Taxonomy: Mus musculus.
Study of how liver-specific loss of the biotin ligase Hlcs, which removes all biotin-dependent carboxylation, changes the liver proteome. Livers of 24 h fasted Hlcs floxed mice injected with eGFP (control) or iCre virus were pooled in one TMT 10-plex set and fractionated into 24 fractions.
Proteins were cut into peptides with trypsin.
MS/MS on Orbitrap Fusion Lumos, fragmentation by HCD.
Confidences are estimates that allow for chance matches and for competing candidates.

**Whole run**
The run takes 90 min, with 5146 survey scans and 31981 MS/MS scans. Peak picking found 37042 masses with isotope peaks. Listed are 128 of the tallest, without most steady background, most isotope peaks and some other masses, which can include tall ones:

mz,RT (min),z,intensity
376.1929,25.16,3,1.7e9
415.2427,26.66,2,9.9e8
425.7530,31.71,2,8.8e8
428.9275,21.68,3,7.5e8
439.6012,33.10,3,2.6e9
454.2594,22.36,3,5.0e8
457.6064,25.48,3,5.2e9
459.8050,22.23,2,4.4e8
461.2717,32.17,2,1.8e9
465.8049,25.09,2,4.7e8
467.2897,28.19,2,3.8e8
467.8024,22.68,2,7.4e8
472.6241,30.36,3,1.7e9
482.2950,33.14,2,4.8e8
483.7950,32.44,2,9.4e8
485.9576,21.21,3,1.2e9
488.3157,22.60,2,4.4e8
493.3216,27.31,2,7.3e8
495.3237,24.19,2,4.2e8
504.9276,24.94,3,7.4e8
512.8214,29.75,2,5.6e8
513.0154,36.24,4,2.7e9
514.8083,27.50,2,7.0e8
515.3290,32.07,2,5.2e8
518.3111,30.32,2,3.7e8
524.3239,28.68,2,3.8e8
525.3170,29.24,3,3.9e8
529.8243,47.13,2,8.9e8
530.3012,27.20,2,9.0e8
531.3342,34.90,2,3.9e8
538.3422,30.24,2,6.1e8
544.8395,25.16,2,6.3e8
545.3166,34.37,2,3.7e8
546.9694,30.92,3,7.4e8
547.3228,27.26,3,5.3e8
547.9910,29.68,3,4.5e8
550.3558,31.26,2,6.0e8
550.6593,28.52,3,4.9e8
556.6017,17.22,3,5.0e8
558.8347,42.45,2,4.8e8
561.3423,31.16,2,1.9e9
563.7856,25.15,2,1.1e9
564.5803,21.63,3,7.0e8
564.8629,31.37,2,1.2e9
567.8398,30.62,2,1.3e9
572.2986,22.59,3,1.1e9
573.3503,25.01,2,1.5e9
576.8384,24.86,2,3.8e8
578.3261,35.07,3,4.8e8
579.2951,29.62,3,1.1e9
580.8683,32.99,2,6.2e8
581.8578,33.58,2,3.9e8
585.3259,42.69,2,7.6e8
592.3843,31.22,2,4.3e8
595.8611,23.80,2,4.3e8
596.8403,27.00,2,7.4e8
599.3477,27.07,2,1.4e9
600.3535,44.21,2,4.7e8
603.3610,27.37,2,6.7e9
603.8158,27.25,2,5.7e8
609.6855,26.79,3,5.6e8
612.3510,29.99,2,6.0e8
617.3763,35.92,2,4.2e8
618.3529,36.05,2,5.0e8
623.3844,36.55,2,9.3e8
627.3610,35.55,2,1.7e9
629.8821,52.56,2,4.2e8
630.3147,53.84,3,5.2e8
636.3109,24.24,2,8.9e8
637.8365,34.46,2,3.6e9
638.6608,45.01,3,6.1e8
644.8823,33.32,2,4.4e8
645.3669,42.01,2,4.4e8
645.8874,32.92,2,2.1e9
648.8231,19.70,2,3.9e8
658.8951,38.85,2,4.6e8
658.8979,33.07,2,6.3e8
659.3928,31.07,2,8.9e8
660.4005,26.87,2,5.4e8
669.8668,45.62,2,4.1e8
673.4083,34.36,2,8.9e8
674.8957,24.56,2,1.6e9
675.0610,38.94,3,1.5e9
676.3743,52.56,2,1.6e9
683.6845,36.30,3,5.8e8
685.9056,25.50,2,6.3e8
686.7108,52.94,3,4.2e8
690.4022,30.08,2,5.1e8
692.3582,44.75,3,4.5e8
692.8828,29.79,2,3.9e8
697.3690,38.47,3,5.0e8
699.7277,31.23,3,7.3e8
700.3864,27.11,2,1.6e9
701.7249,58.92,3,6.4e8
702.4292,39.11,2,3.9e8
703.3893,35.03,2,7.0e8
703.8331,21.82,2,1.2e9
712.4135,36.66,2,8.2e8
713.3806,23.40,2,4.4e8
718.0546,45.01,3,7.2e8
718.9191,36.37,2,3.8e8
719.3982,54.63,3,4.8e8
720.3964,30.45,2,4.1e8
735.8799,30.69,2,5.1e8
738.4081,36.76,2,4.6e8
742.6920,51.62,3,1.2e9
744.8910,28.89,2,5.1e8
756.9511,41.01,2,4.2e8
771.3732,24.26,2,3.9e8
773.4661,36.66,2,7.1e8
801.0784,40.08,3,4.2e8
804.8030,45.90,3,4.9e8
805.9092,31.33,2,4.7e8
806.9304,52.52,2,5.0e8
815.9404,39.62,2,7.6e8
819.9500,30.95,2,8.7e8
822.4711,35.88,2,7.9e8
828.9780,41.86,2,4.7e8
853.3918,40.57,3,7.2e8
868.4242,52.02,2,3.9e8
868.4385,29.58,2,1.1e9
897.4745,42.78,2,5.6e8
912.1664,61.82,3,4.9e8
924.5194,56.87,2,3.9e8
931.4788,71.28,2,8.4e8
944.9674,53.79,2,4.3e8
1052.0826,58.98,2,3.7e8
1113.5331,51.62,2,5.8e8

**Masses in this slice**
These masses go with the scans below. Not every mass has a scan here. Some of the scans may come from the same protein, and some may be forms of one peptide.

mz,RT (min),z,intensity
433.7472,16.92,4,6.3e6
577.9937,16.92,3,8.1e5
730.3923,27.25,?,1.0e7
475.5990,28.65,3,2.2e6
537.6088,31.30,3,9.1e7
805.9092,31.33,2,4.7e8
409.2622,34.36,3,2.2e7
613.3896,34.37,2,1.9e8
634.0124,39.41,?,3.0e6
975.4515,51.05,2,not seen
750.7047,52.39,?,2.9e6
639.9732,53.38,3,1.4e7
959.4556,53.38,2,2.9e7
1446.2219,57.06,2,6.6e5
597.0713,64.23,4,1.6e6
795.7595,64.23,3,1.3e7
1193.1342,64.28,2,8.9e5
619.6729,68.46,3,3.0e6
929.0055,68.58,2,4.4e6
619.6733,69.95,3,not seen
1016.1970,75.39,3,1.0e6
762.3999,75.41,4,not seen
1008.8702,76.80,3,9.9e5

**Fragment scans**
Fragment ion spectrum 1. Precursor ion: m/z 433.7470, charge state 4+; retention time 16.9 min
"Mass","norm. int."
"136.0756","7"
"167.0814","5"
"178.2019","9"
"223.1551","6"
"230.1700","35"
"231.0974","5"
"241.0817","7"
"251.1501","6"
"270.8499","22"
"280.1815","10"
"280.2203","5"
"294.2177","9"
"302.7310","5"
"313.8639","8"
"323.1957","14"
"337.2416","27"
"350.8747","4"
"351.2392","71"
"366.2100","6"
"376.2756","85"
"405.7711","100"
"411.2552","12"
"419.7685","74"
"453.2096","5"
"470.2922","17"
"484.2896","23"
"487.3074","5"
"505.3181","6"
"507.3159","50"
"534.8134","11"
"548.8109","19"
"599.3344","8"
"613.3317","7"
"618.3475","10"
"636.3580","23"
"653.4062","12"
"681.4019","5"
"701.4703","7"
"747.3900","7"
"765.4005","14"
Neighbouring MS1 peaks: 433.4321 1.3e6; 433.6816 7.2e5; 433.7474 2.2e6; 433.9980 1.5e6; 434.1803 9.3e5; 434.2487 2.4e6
Peak annotations: 376.28 y1; 419.77 b3(2+); 351.24 b2(2+); 507.32 y2; 230.17 cleaved tag; 636.36 y3; 484.29 b4(2+); 548.81 b5(2+); 323.20 b4(3+); 765.40 y4; 411.26 b3-NH3(2+); 280.18 b3(3+); 618.35 y3-H2O; 294.22 b1(2+); 747.39 y4-H2O; 701.47 b2; 613.33 b6(2+); 366.21 b5(3+)
Proposed peptide: [TMT6plex]-K[TMT6plex]NHEEEMK[TMT6plex], probability 99%

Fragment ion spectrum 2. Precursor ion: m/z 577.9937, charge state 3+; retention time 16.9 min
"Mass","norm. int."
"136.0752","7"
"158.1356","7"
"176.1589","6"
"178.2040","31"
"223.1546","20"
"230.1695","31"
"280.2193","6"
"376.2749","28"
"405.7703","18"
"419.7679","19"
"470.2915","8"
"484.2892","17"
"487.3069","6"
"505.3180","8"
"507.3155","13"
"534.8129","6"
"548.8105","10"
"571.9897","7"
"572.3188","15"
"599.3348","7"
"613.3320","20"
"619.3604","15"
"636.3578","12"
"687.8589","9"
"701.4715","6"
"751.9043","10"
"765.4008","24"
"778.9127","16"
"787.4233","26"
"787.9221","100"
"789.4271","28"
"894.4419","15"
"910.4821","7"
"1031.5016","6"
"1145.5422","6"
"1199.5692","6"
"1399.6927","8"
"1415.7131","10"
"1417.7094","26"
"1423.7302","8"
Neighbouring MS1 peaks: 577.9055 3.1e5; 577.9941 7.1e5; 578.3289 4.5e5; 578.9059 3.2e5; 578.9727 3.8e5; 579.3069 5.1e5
The same neutral mass as scan 1, in a different charge state and at about the same time. Recurring here: scan 1's b3(2+), b4(2+), b5(2+), b6(2+), y1, y2, y3 and y4.
Peak annotations: 230.17 cleaved tag; 376.27 y1; 765.40 y4; 613.33 b6(2+); 419.77 b3(2+); 484.29 b4(2+); 894.44 y5; 572.32 p-NH3(3+); 507.32 y2; 636.36 y3; 548.81 b5(2+); 571.99 p-H2O(3+); 1031.50 y6; 1145.54 y7; 701.47 b2
Proposed peptide: [TMT6plex]-K[TMT6plex]NHEEEMK[TMT6plex], probability 99%

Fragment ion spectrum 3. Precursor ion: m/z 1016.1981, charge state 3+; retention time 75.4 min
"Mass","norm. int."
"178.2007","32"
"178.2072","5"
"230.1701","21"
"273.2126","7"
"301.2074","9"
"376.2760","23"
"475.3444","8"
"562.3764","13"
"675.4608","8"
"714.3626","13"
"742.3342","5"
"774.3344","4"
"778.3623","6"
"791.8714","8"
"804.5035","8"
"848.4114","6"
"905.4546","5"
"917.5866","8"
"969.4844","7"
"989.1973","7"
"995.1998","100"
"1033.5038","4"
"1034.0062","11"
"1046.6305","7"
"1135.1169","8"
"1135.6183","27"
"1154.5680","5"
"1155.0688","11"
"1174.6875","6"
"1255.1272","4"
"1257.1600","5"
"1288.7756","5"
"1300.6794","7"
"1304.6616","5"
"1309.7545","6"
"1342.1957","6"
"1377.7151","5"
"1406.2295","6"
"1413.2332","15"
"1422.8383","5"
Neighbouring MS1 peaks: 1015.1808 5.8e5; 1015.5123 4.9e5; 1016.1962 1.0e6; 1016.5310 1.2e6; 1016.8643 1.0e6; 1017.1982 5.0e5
Peak annotations: -
Proposed peptide: unidentified

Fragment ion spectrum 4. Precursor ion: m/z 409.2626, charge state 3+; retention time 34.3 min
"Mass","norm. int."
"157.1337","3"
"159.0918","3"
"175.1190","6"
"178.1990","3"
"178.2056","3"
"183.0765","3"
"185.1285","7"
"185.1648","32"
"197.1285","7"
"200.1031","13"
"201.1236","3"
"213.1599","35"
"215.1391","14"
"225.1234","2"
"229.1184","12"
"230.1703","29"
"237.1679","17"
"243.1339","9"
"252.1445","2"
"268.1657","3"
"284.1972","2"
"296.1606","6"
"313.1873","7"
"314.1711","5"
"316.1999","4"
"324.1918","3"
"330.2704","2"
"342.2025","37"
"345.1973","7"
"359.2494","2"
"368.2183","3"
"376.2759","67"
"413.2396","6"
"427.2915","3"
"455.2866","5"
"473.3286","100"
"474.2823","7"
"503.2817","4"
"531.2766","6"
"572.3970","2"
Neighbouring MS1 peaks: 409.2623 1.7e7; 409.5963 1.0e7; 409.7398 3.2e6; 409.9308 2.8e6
Peak annotations: 473.33 y2; 376.28 y1; 342.20 b3; 213.16 b2; 185.16 a2; 230.17 cleaved tag; 237.17 y2(2+); 215.14 int. EI-CO; 200.10 int. AQ; 229.12 int. VE; 243.13 int. EI; 185.13 int. IA; 313.19 int. IAQ; 197.13 int. VP; 413.24 int. VEIA; 296.16 int. EIA-H2O; 455.29 b4; 314.17 int. EIA; 157.13 int. IA-CO; 427.29 a4; 324.19 b3-H2O; 201.12 int. VE-CO; 225.12 int. EI-H2O; 572.40 y3; 359.25 y1-NH3
Proposed peptide: LVEIAQVPK[TMT6plex], probability 99%

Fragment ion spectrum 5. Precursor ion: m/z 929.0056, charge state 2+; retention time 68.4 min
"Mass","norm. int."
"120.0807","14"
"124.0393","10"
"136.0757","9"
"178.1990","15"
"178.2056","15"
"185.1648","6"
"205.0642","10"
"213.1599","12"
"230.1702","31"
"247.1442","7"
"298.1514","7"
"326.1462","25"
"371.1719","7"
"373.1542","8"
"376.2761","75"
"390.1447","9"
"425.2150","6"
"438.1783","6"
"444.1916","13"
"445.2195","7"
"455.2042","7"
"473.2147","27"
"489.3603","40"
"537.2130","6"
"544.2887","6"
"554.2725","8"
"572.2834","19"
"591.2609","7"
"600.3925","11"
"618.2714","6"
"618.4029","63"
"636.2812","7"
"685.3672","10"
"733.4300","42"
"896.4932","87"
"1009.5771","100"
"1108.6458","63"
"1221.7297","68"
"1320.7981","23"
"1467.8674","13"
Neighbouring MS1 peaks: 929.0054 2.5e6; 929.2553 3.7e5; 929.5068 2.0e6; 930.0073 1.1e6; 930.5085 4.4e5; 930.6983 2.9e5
Peak annotations: 1009.58 y6; 896.49 y5; 376.28 y1; 1221.73 y8; 1108.65 y7; 618.40 y3; 733.43 y4; 489.36 y2; 230.17 cleaved tag; 473.21 b6-CH4SO; 326.15 b5-CH4SO; 1320.80 y9; 572.28 b7-CH4SO; 120.08 immonium F; 1467.87 y10; 213.16 int. VL; 600.39 y3-H2O; 685.37 b8-CH4SO; 205.06 b2; 136.08 immonium Y; 390.14 b5; 247.14 int. FV; 636.28 b7; 537.21 b6; 618.27 b7-H2O; 185.16 int. VL-CO
Proposed peptide: GM[Oxidation]GGAFVLVLYDEIK[TMT6plex], probability 99%

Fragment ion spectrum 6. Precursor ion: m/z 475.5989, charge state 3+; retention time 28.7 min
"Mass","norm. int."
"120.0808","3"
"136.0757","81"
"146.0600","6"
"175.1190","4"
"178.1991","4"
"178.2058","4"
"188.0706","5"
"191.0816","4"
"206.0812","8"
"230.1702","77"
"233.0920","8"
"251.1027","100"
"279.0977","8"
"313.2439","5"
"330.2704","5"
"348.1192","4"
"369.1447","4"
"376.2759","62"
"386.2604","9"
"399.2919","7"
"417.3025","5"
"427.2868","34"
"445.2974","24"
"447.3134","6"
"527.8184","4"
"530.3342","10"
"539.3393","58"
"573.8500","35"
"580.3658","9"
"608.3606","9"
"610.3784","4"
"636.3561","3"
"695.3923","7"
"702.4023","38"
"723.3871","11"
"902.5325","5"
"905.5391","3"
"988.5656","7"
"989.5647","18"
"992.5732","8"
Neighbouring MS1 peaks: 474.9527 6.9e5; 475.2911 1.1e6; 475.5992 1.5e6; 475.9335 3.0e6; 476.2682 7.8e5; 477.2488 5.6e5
Peak annotations: 251.10 a2; 136.08 immonium Y; 230.17 cleaved tag; 376.28 y1; 539.34 y2; 702.40 y3; 573.85 y5(2+); 427.29 int. SK[TMT6plex]-H2O; 445.30 int. SK[TMT6plex]; 723.39 b4; 530.33 y4(2+); 608.36 int. YSK[TMT6plex]; 279.10 b2; 695.39 a4; 417.30 int. SK[TMT6plex]-CO; 348.12 b3-H2O
Proposed peptide: DYSK[TMT6plex]YYK[TMT6plex], probability 99%

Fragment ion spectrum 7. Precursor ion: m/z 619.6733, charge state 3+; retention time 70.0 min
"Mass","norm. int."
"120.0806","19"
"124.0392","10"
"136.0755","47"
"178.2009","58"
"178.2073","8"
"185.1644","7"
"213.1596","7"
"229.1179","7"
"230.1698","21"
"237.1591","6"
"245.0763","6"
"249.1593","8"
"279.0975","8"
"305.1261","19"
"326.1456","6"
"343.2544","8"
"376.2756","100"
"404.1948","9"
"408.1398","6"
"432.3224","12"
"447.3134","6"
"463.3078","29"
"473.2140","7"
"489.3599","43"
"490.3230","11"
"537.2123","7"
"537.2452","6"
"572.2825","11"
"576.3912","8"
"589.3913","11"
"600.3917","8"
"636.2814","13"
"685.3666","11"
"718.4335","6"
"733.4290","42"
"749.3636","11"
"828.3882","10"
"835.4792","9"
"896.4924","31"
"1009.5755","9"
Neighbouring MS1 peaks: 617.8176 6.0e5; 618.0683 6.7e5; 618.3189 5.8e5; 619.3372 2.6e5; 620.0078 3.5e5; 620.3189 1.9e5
Same neutral mass as scan 5, at another charge, but 2 min later. Shared peaks include that scan's b6, b7, y1, y2, y4, y5 and y6.
Peak annotations: 376.28 y1; 136.08 immonium Y; 489.36 y2; 733.43 y4; 896.49 y5; 230.17 cleaved tag; 120.08 immonium F; 636.28 b7; 749.36 b8; 685.37 b8-CH4SO; 572.28 b7-CH4SO; 1009.58 y6; 279.10 int. YD; 600.39 y3-H2O; 213.16 int. VL; 185.16 int. VL-CO; 537.21 b6; 473.21 b6-CH4SO; 245.08 int. DE; 408.14 int. YDE; 326.15 b5-CH4SO
Proposed peptide: GM[Oxidation]GGAFVLVLYDEIK[TMT6plex], probability 99%

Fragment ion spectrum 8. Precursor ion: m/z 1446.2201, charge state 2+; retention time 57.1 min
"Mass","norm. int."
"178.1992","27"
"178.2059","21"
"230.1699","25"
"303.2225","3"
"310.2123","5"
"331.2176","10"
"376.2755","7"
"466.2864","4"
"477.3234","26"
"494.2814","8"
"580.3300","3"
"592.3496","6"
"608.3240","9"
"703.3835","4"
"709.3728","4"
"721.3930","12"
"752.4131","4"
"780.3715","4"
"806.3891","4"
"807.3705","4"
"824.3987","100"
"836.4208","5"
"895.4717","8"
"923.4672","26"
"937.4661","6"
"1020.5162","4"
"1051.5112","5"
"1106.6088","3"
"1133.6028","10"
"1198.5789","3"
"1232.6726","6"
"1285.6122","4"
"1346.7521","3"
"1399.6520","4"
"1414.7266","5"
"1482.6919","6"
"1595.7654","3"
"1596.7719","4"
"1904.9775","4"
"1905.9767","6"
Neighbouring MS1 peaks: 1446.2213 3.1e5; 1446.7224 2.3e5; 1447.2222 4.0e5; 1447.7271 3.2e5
Peak annotations: 824.40 b5; 923.47 b6; 477.32 y2; 230.17 cleaved tag; 721.39 y4; 331.22 b1; 1133.60 b8; 608.32 b3; 895.47 a6; 494.28 b2; 376.28 y1; 1482.69 y11-CH4SO; 1905.98 y15-CH4SO iso1; 1232.67 b9; 937.47 y6; 592.35 y3; 1051.51 y7; 836.42 y5; 310.21 int. VPL; 1399.65 y10; 1020.52 b7; 806.39 b5-H2O; 709.37 b4; 703.38 y4-H2O; 1285.61 y9; 1596.77 y12-CH4SO iso1; 466.29 a2; 807.37 b5-NH3; 1904.98 y15-CH4SO; 1595.77 y12-CH4SO; 303.22 a1; 580.33 a3; 1198.58 y8
Proposed peptide: [TMT6plex]-TYNTDVPLVLM[Oxidation]NSFNTDEDTK[TMT6plex], probability 99%

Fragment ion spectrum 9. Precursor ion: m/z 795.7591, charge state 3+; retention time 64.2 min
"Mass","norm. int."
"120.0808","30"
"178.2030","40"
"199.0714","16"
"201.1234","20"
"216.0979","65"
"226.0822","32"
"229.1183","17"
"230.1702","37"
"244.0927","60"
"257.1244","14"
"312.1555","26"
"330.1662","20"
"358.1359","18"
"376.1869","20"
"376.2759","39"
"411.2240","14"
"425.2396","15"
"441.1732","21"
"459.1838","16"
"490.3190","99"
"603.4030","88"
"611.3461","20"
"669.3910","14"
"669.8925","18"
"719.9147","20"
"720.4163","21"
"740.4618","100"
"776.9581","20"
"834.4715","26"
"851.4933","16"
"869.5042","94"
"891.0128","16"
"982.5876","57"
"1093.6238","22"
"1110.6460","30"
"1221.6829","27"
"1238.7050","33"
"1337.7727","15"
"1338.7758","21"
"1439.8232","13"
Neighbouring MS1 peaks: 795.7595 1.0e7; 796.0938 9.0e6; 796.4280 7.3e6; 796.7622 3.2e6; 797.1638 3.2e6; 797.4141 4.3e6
Peak annotations: 740.46 y4; 490.32 y2; 869.50 y5; 603.40 y3; 216.10 a2; 244.09 b2; 982.59 y6; 376.28 y1; 230.17 cleaved tag; 1238.71 y8; 226.08 b2-H2O; 1110.65 y7; 120.08 immonium F; 1221.68 y8-NH3; 312.16 int. DLT-H2O; 1093.62 y7-NH3; 720.42 y10(2+) iso1; 441.17 b4-H2O; 1338.78 y9 iso1; 201.12 int. TV; 376.19 int. FLD; 611.35 y8-NH3(2+); 719.91 y10(2+); 330.17 int. DLT; 669.89 y9(2+) iso1; 358.14 b3; 229.12 int. LD; 851.49 y5-H2O; 459.18 b4; 1337.77 y9; 669.39 y9(2+); 257.12 int. QQ
Proposed peptide: NENTFLDLTVQQIEHLNK[TMT6plex], probability 99%

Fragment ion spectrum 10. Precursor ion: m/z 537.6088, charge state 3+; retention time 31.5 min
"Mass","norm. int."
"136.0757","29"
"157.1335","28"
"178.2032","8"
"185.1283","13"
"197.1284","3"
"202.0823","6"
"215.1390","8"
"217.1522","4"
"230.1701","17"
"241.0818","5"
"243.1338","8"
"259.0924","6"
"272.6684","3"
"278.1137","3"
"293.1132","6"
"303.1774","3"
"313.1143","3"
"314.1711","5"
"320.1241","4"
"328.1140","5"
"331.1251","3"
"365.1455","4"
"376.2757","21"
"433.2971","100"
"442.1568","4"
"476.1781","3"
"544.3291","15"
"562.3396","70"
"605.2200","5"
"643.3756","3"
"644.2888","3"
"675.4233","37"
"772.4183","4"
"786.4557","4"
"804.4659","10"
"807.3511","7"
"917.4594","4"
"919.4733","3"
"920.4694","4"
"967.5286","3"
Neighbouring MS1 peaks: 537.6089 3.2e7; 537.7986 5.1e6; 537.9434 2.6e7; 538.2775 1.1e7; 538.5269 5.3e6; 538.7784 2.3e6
Peak annotations: 433.30 y2; 562.34 y3; 675.42 y4; 136.08 immonium Y; 157.13 a2; 376.28 y1; 230.17 cleaved tag; 544.33 y3-H2O; 185.13 b2; 804.47 y5; 243.13 int. LE; 215.14 int. LE-CO; 807.35 b7; 202.08 int. SN; 259.09 int. EE; 293.11 int. YE; 314.17 b3; 241.08 int. EE-H2O; 786.46 y5-H2O; 365.15 int. SNY; 217.15 y2(2+); 967.53 y6; 331.13 int. ESN; 313.11 int. ESN-H2O; 278.11 int. NY; 644.29 b6; 272.67 y3-H2O(2+)
Proposed peptide: ALEESNYELEGK[TMT6plex], probability 99%

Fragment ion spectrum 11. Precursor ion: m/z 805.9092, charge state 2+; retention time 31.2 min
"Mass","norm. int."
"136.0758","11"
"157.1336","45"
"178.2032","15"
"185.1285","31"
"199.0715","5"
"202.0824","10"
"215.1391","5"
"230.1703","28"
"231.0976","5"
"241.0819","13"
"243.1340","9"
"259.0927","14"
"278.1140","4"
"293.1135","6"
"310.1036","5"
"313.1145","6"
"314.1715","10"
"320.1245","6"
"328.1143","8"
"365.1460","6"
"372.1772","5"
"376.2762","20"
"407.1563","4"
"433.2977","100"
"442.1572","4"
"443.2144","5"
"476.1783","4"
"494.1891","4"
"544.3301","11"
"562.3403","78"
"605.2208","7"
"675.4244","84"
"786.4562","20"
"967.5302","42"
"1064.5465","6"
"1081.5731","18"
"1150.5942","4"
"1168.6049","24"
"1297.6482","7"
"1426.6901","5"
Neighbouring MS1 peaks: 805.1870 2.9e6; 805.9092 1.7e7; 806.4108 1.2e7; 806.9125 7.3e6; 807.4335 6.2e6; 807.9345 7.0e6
Same neutral mass as scan 10, at another charge and at about the same time. The peaks in common include scan 10's b2, b3, y1, y2, y3, y4 and y6.
Peak annotations: 433.30 y2; 675.42 y4; 562.34 y3; 157.13 a2; 967.53 y6; 185.13 b2; 230.17 cleaved tag; 1168.60 y8; 376.28 y1; 786.46 y5-H2O; 1081.57 y7; 259.09 int. EE; 241.08 int. EE-H2O; 544.33 y3-H2O; 136.08 immonium Y; 314.17 b3; 202.08 int. SN; 243.13 int. LE; 1297.65 y9; 1064.55 y7-NH3; 365.15 int. SNY; 293.11 int. YE; 372.18 int. LEE; 215.14 int. LE-CO; 231.10 int. EE-CO; 443.21 b4; 1426.69 y10; 494.19 int. ESNY; 278.11 int. NY; 407.16 int. NYE; 1150.59 y8-H2O
Proposed peptide: ALEESNYELEGK[TMT6plex], probability 99%

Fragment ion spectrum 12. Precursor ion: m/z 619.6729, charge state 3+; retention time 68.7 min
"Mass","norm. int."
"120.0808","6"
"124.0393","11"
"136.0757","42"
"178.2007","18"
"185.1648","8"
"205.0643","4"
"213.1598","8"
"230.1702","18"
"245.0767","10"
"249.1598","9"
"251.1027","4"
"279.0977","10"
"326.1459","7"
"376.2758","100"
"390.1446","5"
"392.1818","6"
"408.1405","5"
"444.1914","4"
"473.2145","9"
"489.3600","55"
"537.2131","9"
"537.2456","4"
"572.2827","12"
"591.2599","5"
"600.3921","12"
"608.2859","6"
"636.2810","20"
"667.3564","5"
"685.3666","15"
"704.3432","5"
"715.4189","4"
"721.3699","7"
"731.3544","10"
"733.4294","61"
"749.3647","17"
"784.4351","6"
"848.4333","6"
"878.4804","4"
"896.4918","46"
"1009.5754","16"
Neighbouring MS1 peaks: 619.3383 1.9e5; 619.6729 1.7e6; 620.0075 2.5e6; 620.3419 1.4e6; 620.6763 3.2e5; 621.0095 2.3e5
Same neutral mass as scan 5, in a different charge state and at about the same time. Recurring here: scan 5's b5, b6, b7, y1, y2, y4, y5 and y6.
Peak annotations: 376.28 y1; 733.43 y4; 489.36 y2; 896.49 y5; 136.08 immonium Y; 636.28 b7; 230.17 cleaved tag; 749.36 b8; 1009.58 y6; 685.37 b8-CH4SO; 572.28 b7-CH4SO; 600.39 y3-H2O; 279.10 int. YD; 731.35 b8-H2O; 245.08 int. DE; 473.21 b6-CH4SO; 537.21 b6; 213.16 int. VL; 185.16 int. VL-CO; 721.37 a8; 326.15 b5-CH4SO; 848.43 b9; 784.44 b9-CH4SO; 120.08 immonium F; 392.18 int. LYD; 608.29 a7; 408.14 int. YDE; 390.14 b5; 251.10 int. YD-CO; 205.06 b2; 878.48 y5-H2O; 715.42 y4-H2O
Proposed peptide: GM[Oxidation]GGAFVLVLYDEIK[TMT6plex], probability 99%

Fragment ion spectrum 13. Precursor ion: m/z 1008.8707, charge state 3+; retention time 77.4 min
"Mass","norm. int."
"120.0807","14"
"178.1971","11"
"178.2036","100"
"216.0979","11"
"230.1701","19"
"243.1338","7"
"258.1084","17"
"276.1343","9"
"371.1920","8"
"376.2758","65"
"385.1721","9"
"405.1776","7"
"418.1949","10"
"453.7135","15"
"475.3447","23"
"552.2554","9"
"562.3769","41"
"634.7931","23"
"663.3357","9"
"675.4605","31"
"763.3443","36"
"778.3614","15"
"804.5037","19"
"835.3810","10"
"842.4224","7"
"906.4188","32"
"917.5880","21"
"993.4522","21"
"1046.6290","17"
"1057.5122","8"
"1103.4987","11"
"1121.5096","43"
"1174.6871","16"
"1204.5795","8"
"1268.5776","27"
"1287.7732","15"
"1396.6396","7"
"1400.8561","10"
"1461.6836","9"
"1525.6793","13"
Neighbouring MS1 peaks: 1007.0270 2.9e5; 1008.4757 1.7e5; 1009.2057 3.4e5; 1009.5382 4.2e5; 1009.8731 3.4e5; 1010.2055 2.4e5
Peak annotations: 376.28 y1; 1121.51 b9; 562.38 y3; 906.42 b7; 675.46 y4; 1268.58 b10; 475.34 y2; 993.45 b8; 917.59 y6; 804.50 y5; 230.17 cleaved tag; 1046.63 y7; 258.11 int. QE; 1174.69 y8; 1287.77 y9; 778.36 b5; 120.08 immonium F; 1525.68 b12; 216.10 int. SQ; 1103.50 b9-H2O; 1400.86 y10; 835.38 b6; 663.34 b4; 1461.68 b12-CH4SO; 276.13 int. QF; 1204.58 b10-CH4SO; 371.19 int. LQE; 1057.51 b9-CH4SO; 1396.64 b11; 405.18 int. FQE; 842.42 b7-CH4SO; 243.13 int. EL
Proposed peptide: [TMT6plex]-AM[Oxidation]SQDGASQFQEVILQELELSVK[TMT6plex], probability 99%

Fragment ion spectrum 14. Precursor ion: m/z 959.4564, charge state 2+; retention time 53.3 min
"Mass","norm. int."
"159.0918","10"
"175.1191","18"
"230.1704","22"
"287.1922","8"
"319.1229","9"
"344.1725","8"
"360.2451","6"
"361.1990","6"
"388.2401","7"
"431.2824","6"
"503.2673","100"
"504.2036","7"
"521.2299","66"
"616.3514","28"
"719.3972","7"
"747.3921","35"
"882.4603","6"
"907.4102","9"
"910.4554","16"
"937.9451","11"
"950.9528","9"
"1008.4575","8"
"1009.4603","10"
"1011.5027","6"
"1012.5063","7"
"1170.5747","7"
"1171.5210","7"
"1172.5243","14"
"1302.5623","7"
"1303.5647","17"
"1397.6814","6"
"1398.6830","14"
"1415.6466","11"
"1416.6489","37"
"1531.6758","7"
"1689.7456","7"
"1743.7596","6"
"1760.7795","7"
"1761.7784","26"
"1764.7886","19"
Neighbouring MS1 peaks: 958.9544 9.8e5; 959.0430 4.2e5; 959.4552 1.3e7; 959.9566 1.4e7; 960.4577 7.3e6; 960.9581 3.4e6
Peak annotations: 503.27 b3; 521.23 y3; 747.39 b5; 616.35 b4; 230.17 cleaved tag; 175.12 y1; 910.46 b6; 1415.65 y11; 1009.46 y8 iso1; 159.09 immonium W; 907.41 y7; 287.19 b1; 344.17 y2-NH3; 1008.46 y8; 1302.56 y10; 504.20 y3-NH3; 1171.52 y9; 1012.51 b7 iso1; 388.24 b2; 719.40 a5; 361.20 y2; 882.46 a6; 1011.50 b7; 1397.68 b11; 360.25 a2
Proposed peptide: [TMT6plex]-GTDIMYTGTLDC[Carbamidomethyl]WR, probability 99%

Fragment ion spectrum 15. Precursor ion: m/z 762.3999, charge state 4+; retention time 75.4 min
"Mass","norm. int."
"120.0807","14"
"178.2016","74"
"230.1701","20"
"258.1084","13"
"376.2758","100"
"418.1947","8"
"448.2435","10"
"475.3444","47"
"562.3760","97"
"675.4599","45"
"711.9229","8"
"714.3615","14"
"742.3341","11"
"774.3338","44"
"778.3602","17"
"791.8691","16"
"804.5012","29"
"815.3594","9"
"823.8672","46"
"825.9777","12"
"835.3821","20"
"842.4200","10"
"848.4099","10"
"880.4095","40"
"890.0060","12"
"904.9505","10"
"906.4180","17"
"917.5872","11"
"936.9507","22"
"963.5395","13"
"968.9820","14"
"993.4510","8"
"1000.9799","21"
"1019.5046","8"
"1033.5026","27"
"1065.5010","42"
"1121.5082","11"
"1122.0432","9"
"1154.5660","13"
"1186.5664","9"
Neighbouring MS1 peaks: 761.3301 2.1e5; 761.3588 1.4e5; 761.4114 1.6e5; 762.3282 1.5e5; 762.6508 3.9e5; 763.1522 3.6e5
Against scan 13, this peptide measures about 21.98 Da heavier. Recurring here: that scan's b8, b9, y1, y2, y3, y4, y5 and y6.
Peak annotations: 376.28 y1; 562.38 y3; 475.34 y2; 675.46 y4; 804.50 y5; 835.38 b6; 230.17 cleaved tag; 778.36 b5; 906.42 b7; 120.08 immonium F; 714.36 b5-CH4SO; 963.54 y14(2+); 258.11 int. QE; 890.01 y13(2+); 825.98 y12(2+); 1121.51 b9; 917.59 y6; 448.24 b2; 842.42 b7-CH4SO; 993.45 b8
Proposed peptide: [TMT6plex]-AM[Oxidation]SQDGASQFQEVILQELELSVK[TMT6plex] with a sodium ion in place of a proton (+21.982 Da) (unlocalised), probability 90%

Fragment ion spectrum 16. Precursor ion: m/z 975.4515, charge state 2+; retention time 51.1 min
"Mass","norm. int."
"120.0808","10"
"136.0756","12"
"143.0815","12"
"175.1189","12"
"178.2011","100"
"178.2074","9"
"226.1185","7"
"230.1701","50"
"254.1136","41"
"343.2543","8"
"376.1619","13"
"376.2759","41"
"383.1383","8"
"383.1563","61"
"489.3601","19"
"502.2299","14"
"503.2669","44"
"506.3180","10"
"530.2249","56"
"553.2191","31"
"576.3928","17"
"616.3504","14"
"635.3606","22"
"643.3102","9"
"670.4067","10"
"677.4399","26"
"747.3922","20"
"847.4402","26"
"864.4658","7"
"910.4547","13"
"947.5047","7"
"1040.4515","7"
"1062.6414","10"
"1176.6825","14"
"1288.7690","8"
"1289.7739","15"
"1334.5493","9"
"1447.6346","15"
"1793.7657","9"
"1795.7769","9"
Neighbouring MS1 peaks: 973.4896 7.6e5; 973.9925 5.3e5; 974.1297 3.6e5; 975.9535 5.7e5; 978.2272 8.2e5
Peak annotations: 230.17 cleaved tag; 503.27 b3; 553.22 y3; 747.39 b5; 1447.63 y11; 616.35 b4; 376.16 y2-NH3; 910.45 b6; 136.08 immonium Y; 175.12 y1; 1334.55 y10; 1040.45 y8
Proposed peptide: [TMT6plex]-GTDIMYTGTLDC[Carbamidomethyl]W[Dioxidation]R, probability 40%; or another sequence or form, probability 60%

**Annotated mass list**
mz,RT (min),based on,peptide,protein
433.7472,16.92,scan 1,[TMT6plex]-K[TMT6plex]NHEEEMK[TMT6plex],"KRT10 of Homo sapiens (or a close relative), a contaminant"
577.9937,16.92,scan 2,[TMT6plex]-K[TMT6plex]NHEEEMK[TMT6plex],"KRT10 of Homo sapiens (or a close relative), a contaminant"
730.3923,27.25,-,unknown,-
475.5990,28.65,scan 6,DYSK[TMT6plex]YYK[TMT6plex],"KRT10 of Homo sapiens (or a close relative), a contaminant"
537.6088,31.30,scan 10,ALEESNYELEGK[TMT6plex],"KRT10 of Homo sapiens (or a close relative), a contaminant"
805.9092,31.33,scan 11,ALEESNYELEGK[TMT6plex],"KRT10 of Homo sapiens (or a close relative), a contaminant"
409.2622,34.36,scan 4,LVEIAQVPK[TMT6plex],Ugp2
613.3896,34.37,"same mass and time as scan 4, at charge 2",LVEIAQVPK[TMT6plex],Ugp2
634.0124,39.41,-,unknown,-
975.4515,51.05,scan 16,[TMT6plex]-GTDIMYTGTLDC[Carbamidomethyl]W[Dioxidation]R (only a guess),"Slc25a5, if the peptide is right"
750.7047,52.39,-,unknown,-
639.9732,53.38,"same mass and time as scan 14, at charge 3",[TMT6plex]-GTDIMYTGTLDC[Carbamidomethyl]WR,Slc25a5
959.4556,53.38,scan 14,[TMT6plex]-GTDIMYTGTLDC[Carbamidomethyl]WR,Slc25a5
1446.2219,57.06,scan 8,[TMT6plex]-TYNTDVPLVLM[Oxidation]NSFNTDEDTK[TMT6plex],Ugp2
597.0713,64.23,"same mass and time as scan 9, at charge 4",NENTFLDLTVQQIEHLNK[TMT6plex],Ugp2
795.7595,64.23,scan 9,NENTFLDLTVQQIEHLNK[TMT6plex],Ugp2
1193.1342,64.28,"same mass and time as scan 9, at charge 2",NENTFLDLTVQQIEHLNK[TMT6plex],Ugp2
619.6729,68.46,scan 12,GM[Oxidation]GGAFVLVLYDEIK[TMT6plex],Slc25a5 (or a close relative)
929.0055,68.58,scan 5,GM[Oxidation]GGAFVLVLYDEIK[TMT6plex],Slc25a5 (or a close relative)
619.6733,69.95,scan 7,GM[Oxidation]GGAFVLVLYDEIK[TMT6plex],Slc25a5 (or a close relative)
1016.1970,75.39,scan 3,unknown,-
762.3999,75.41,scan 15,"[TMT6plex]-AM[Oxidation]SQDGASQFQEVILQELELSVK[TMT6plex] plus a sodium ion in place of a proton (+21.982 Da), site not determined",Ugp2
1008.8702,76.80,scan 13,[TMT6plex]-AM[Oxidation]SQDGASQFQEVILQELELSVK[TMT6plex],Ugp2

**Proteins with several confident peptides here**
- Scans 1, 2, 6, 10 and 11: 3 peptides of Keratin, type I cytoskeletal 10 (KRT10, P13645, Homo sapiens), a common contaminant. These scans cover residues 166-177, 195-201 and 285-292 of its 584 residues. 1 of the peptides could also come from a close relative.
- Scans 4, 8, 9, 13 and 15: 4 peptides of UTP--glucose-1-phosphate uridylyltransferase (Ugp2, Q91ZJ5). These scans cover residues 11-33, 134-172 and 304-312 of its 508 residues.
- Scans 5, 7, 12 and 14: 2 peptides of ADP/ATP translocase 2 (Slc25a5, P51881). These scans cover residues 246-259 and 281-295 of its 298 residues. 1 of the peptides could also come from a close relative. Scan 16 may belong here too.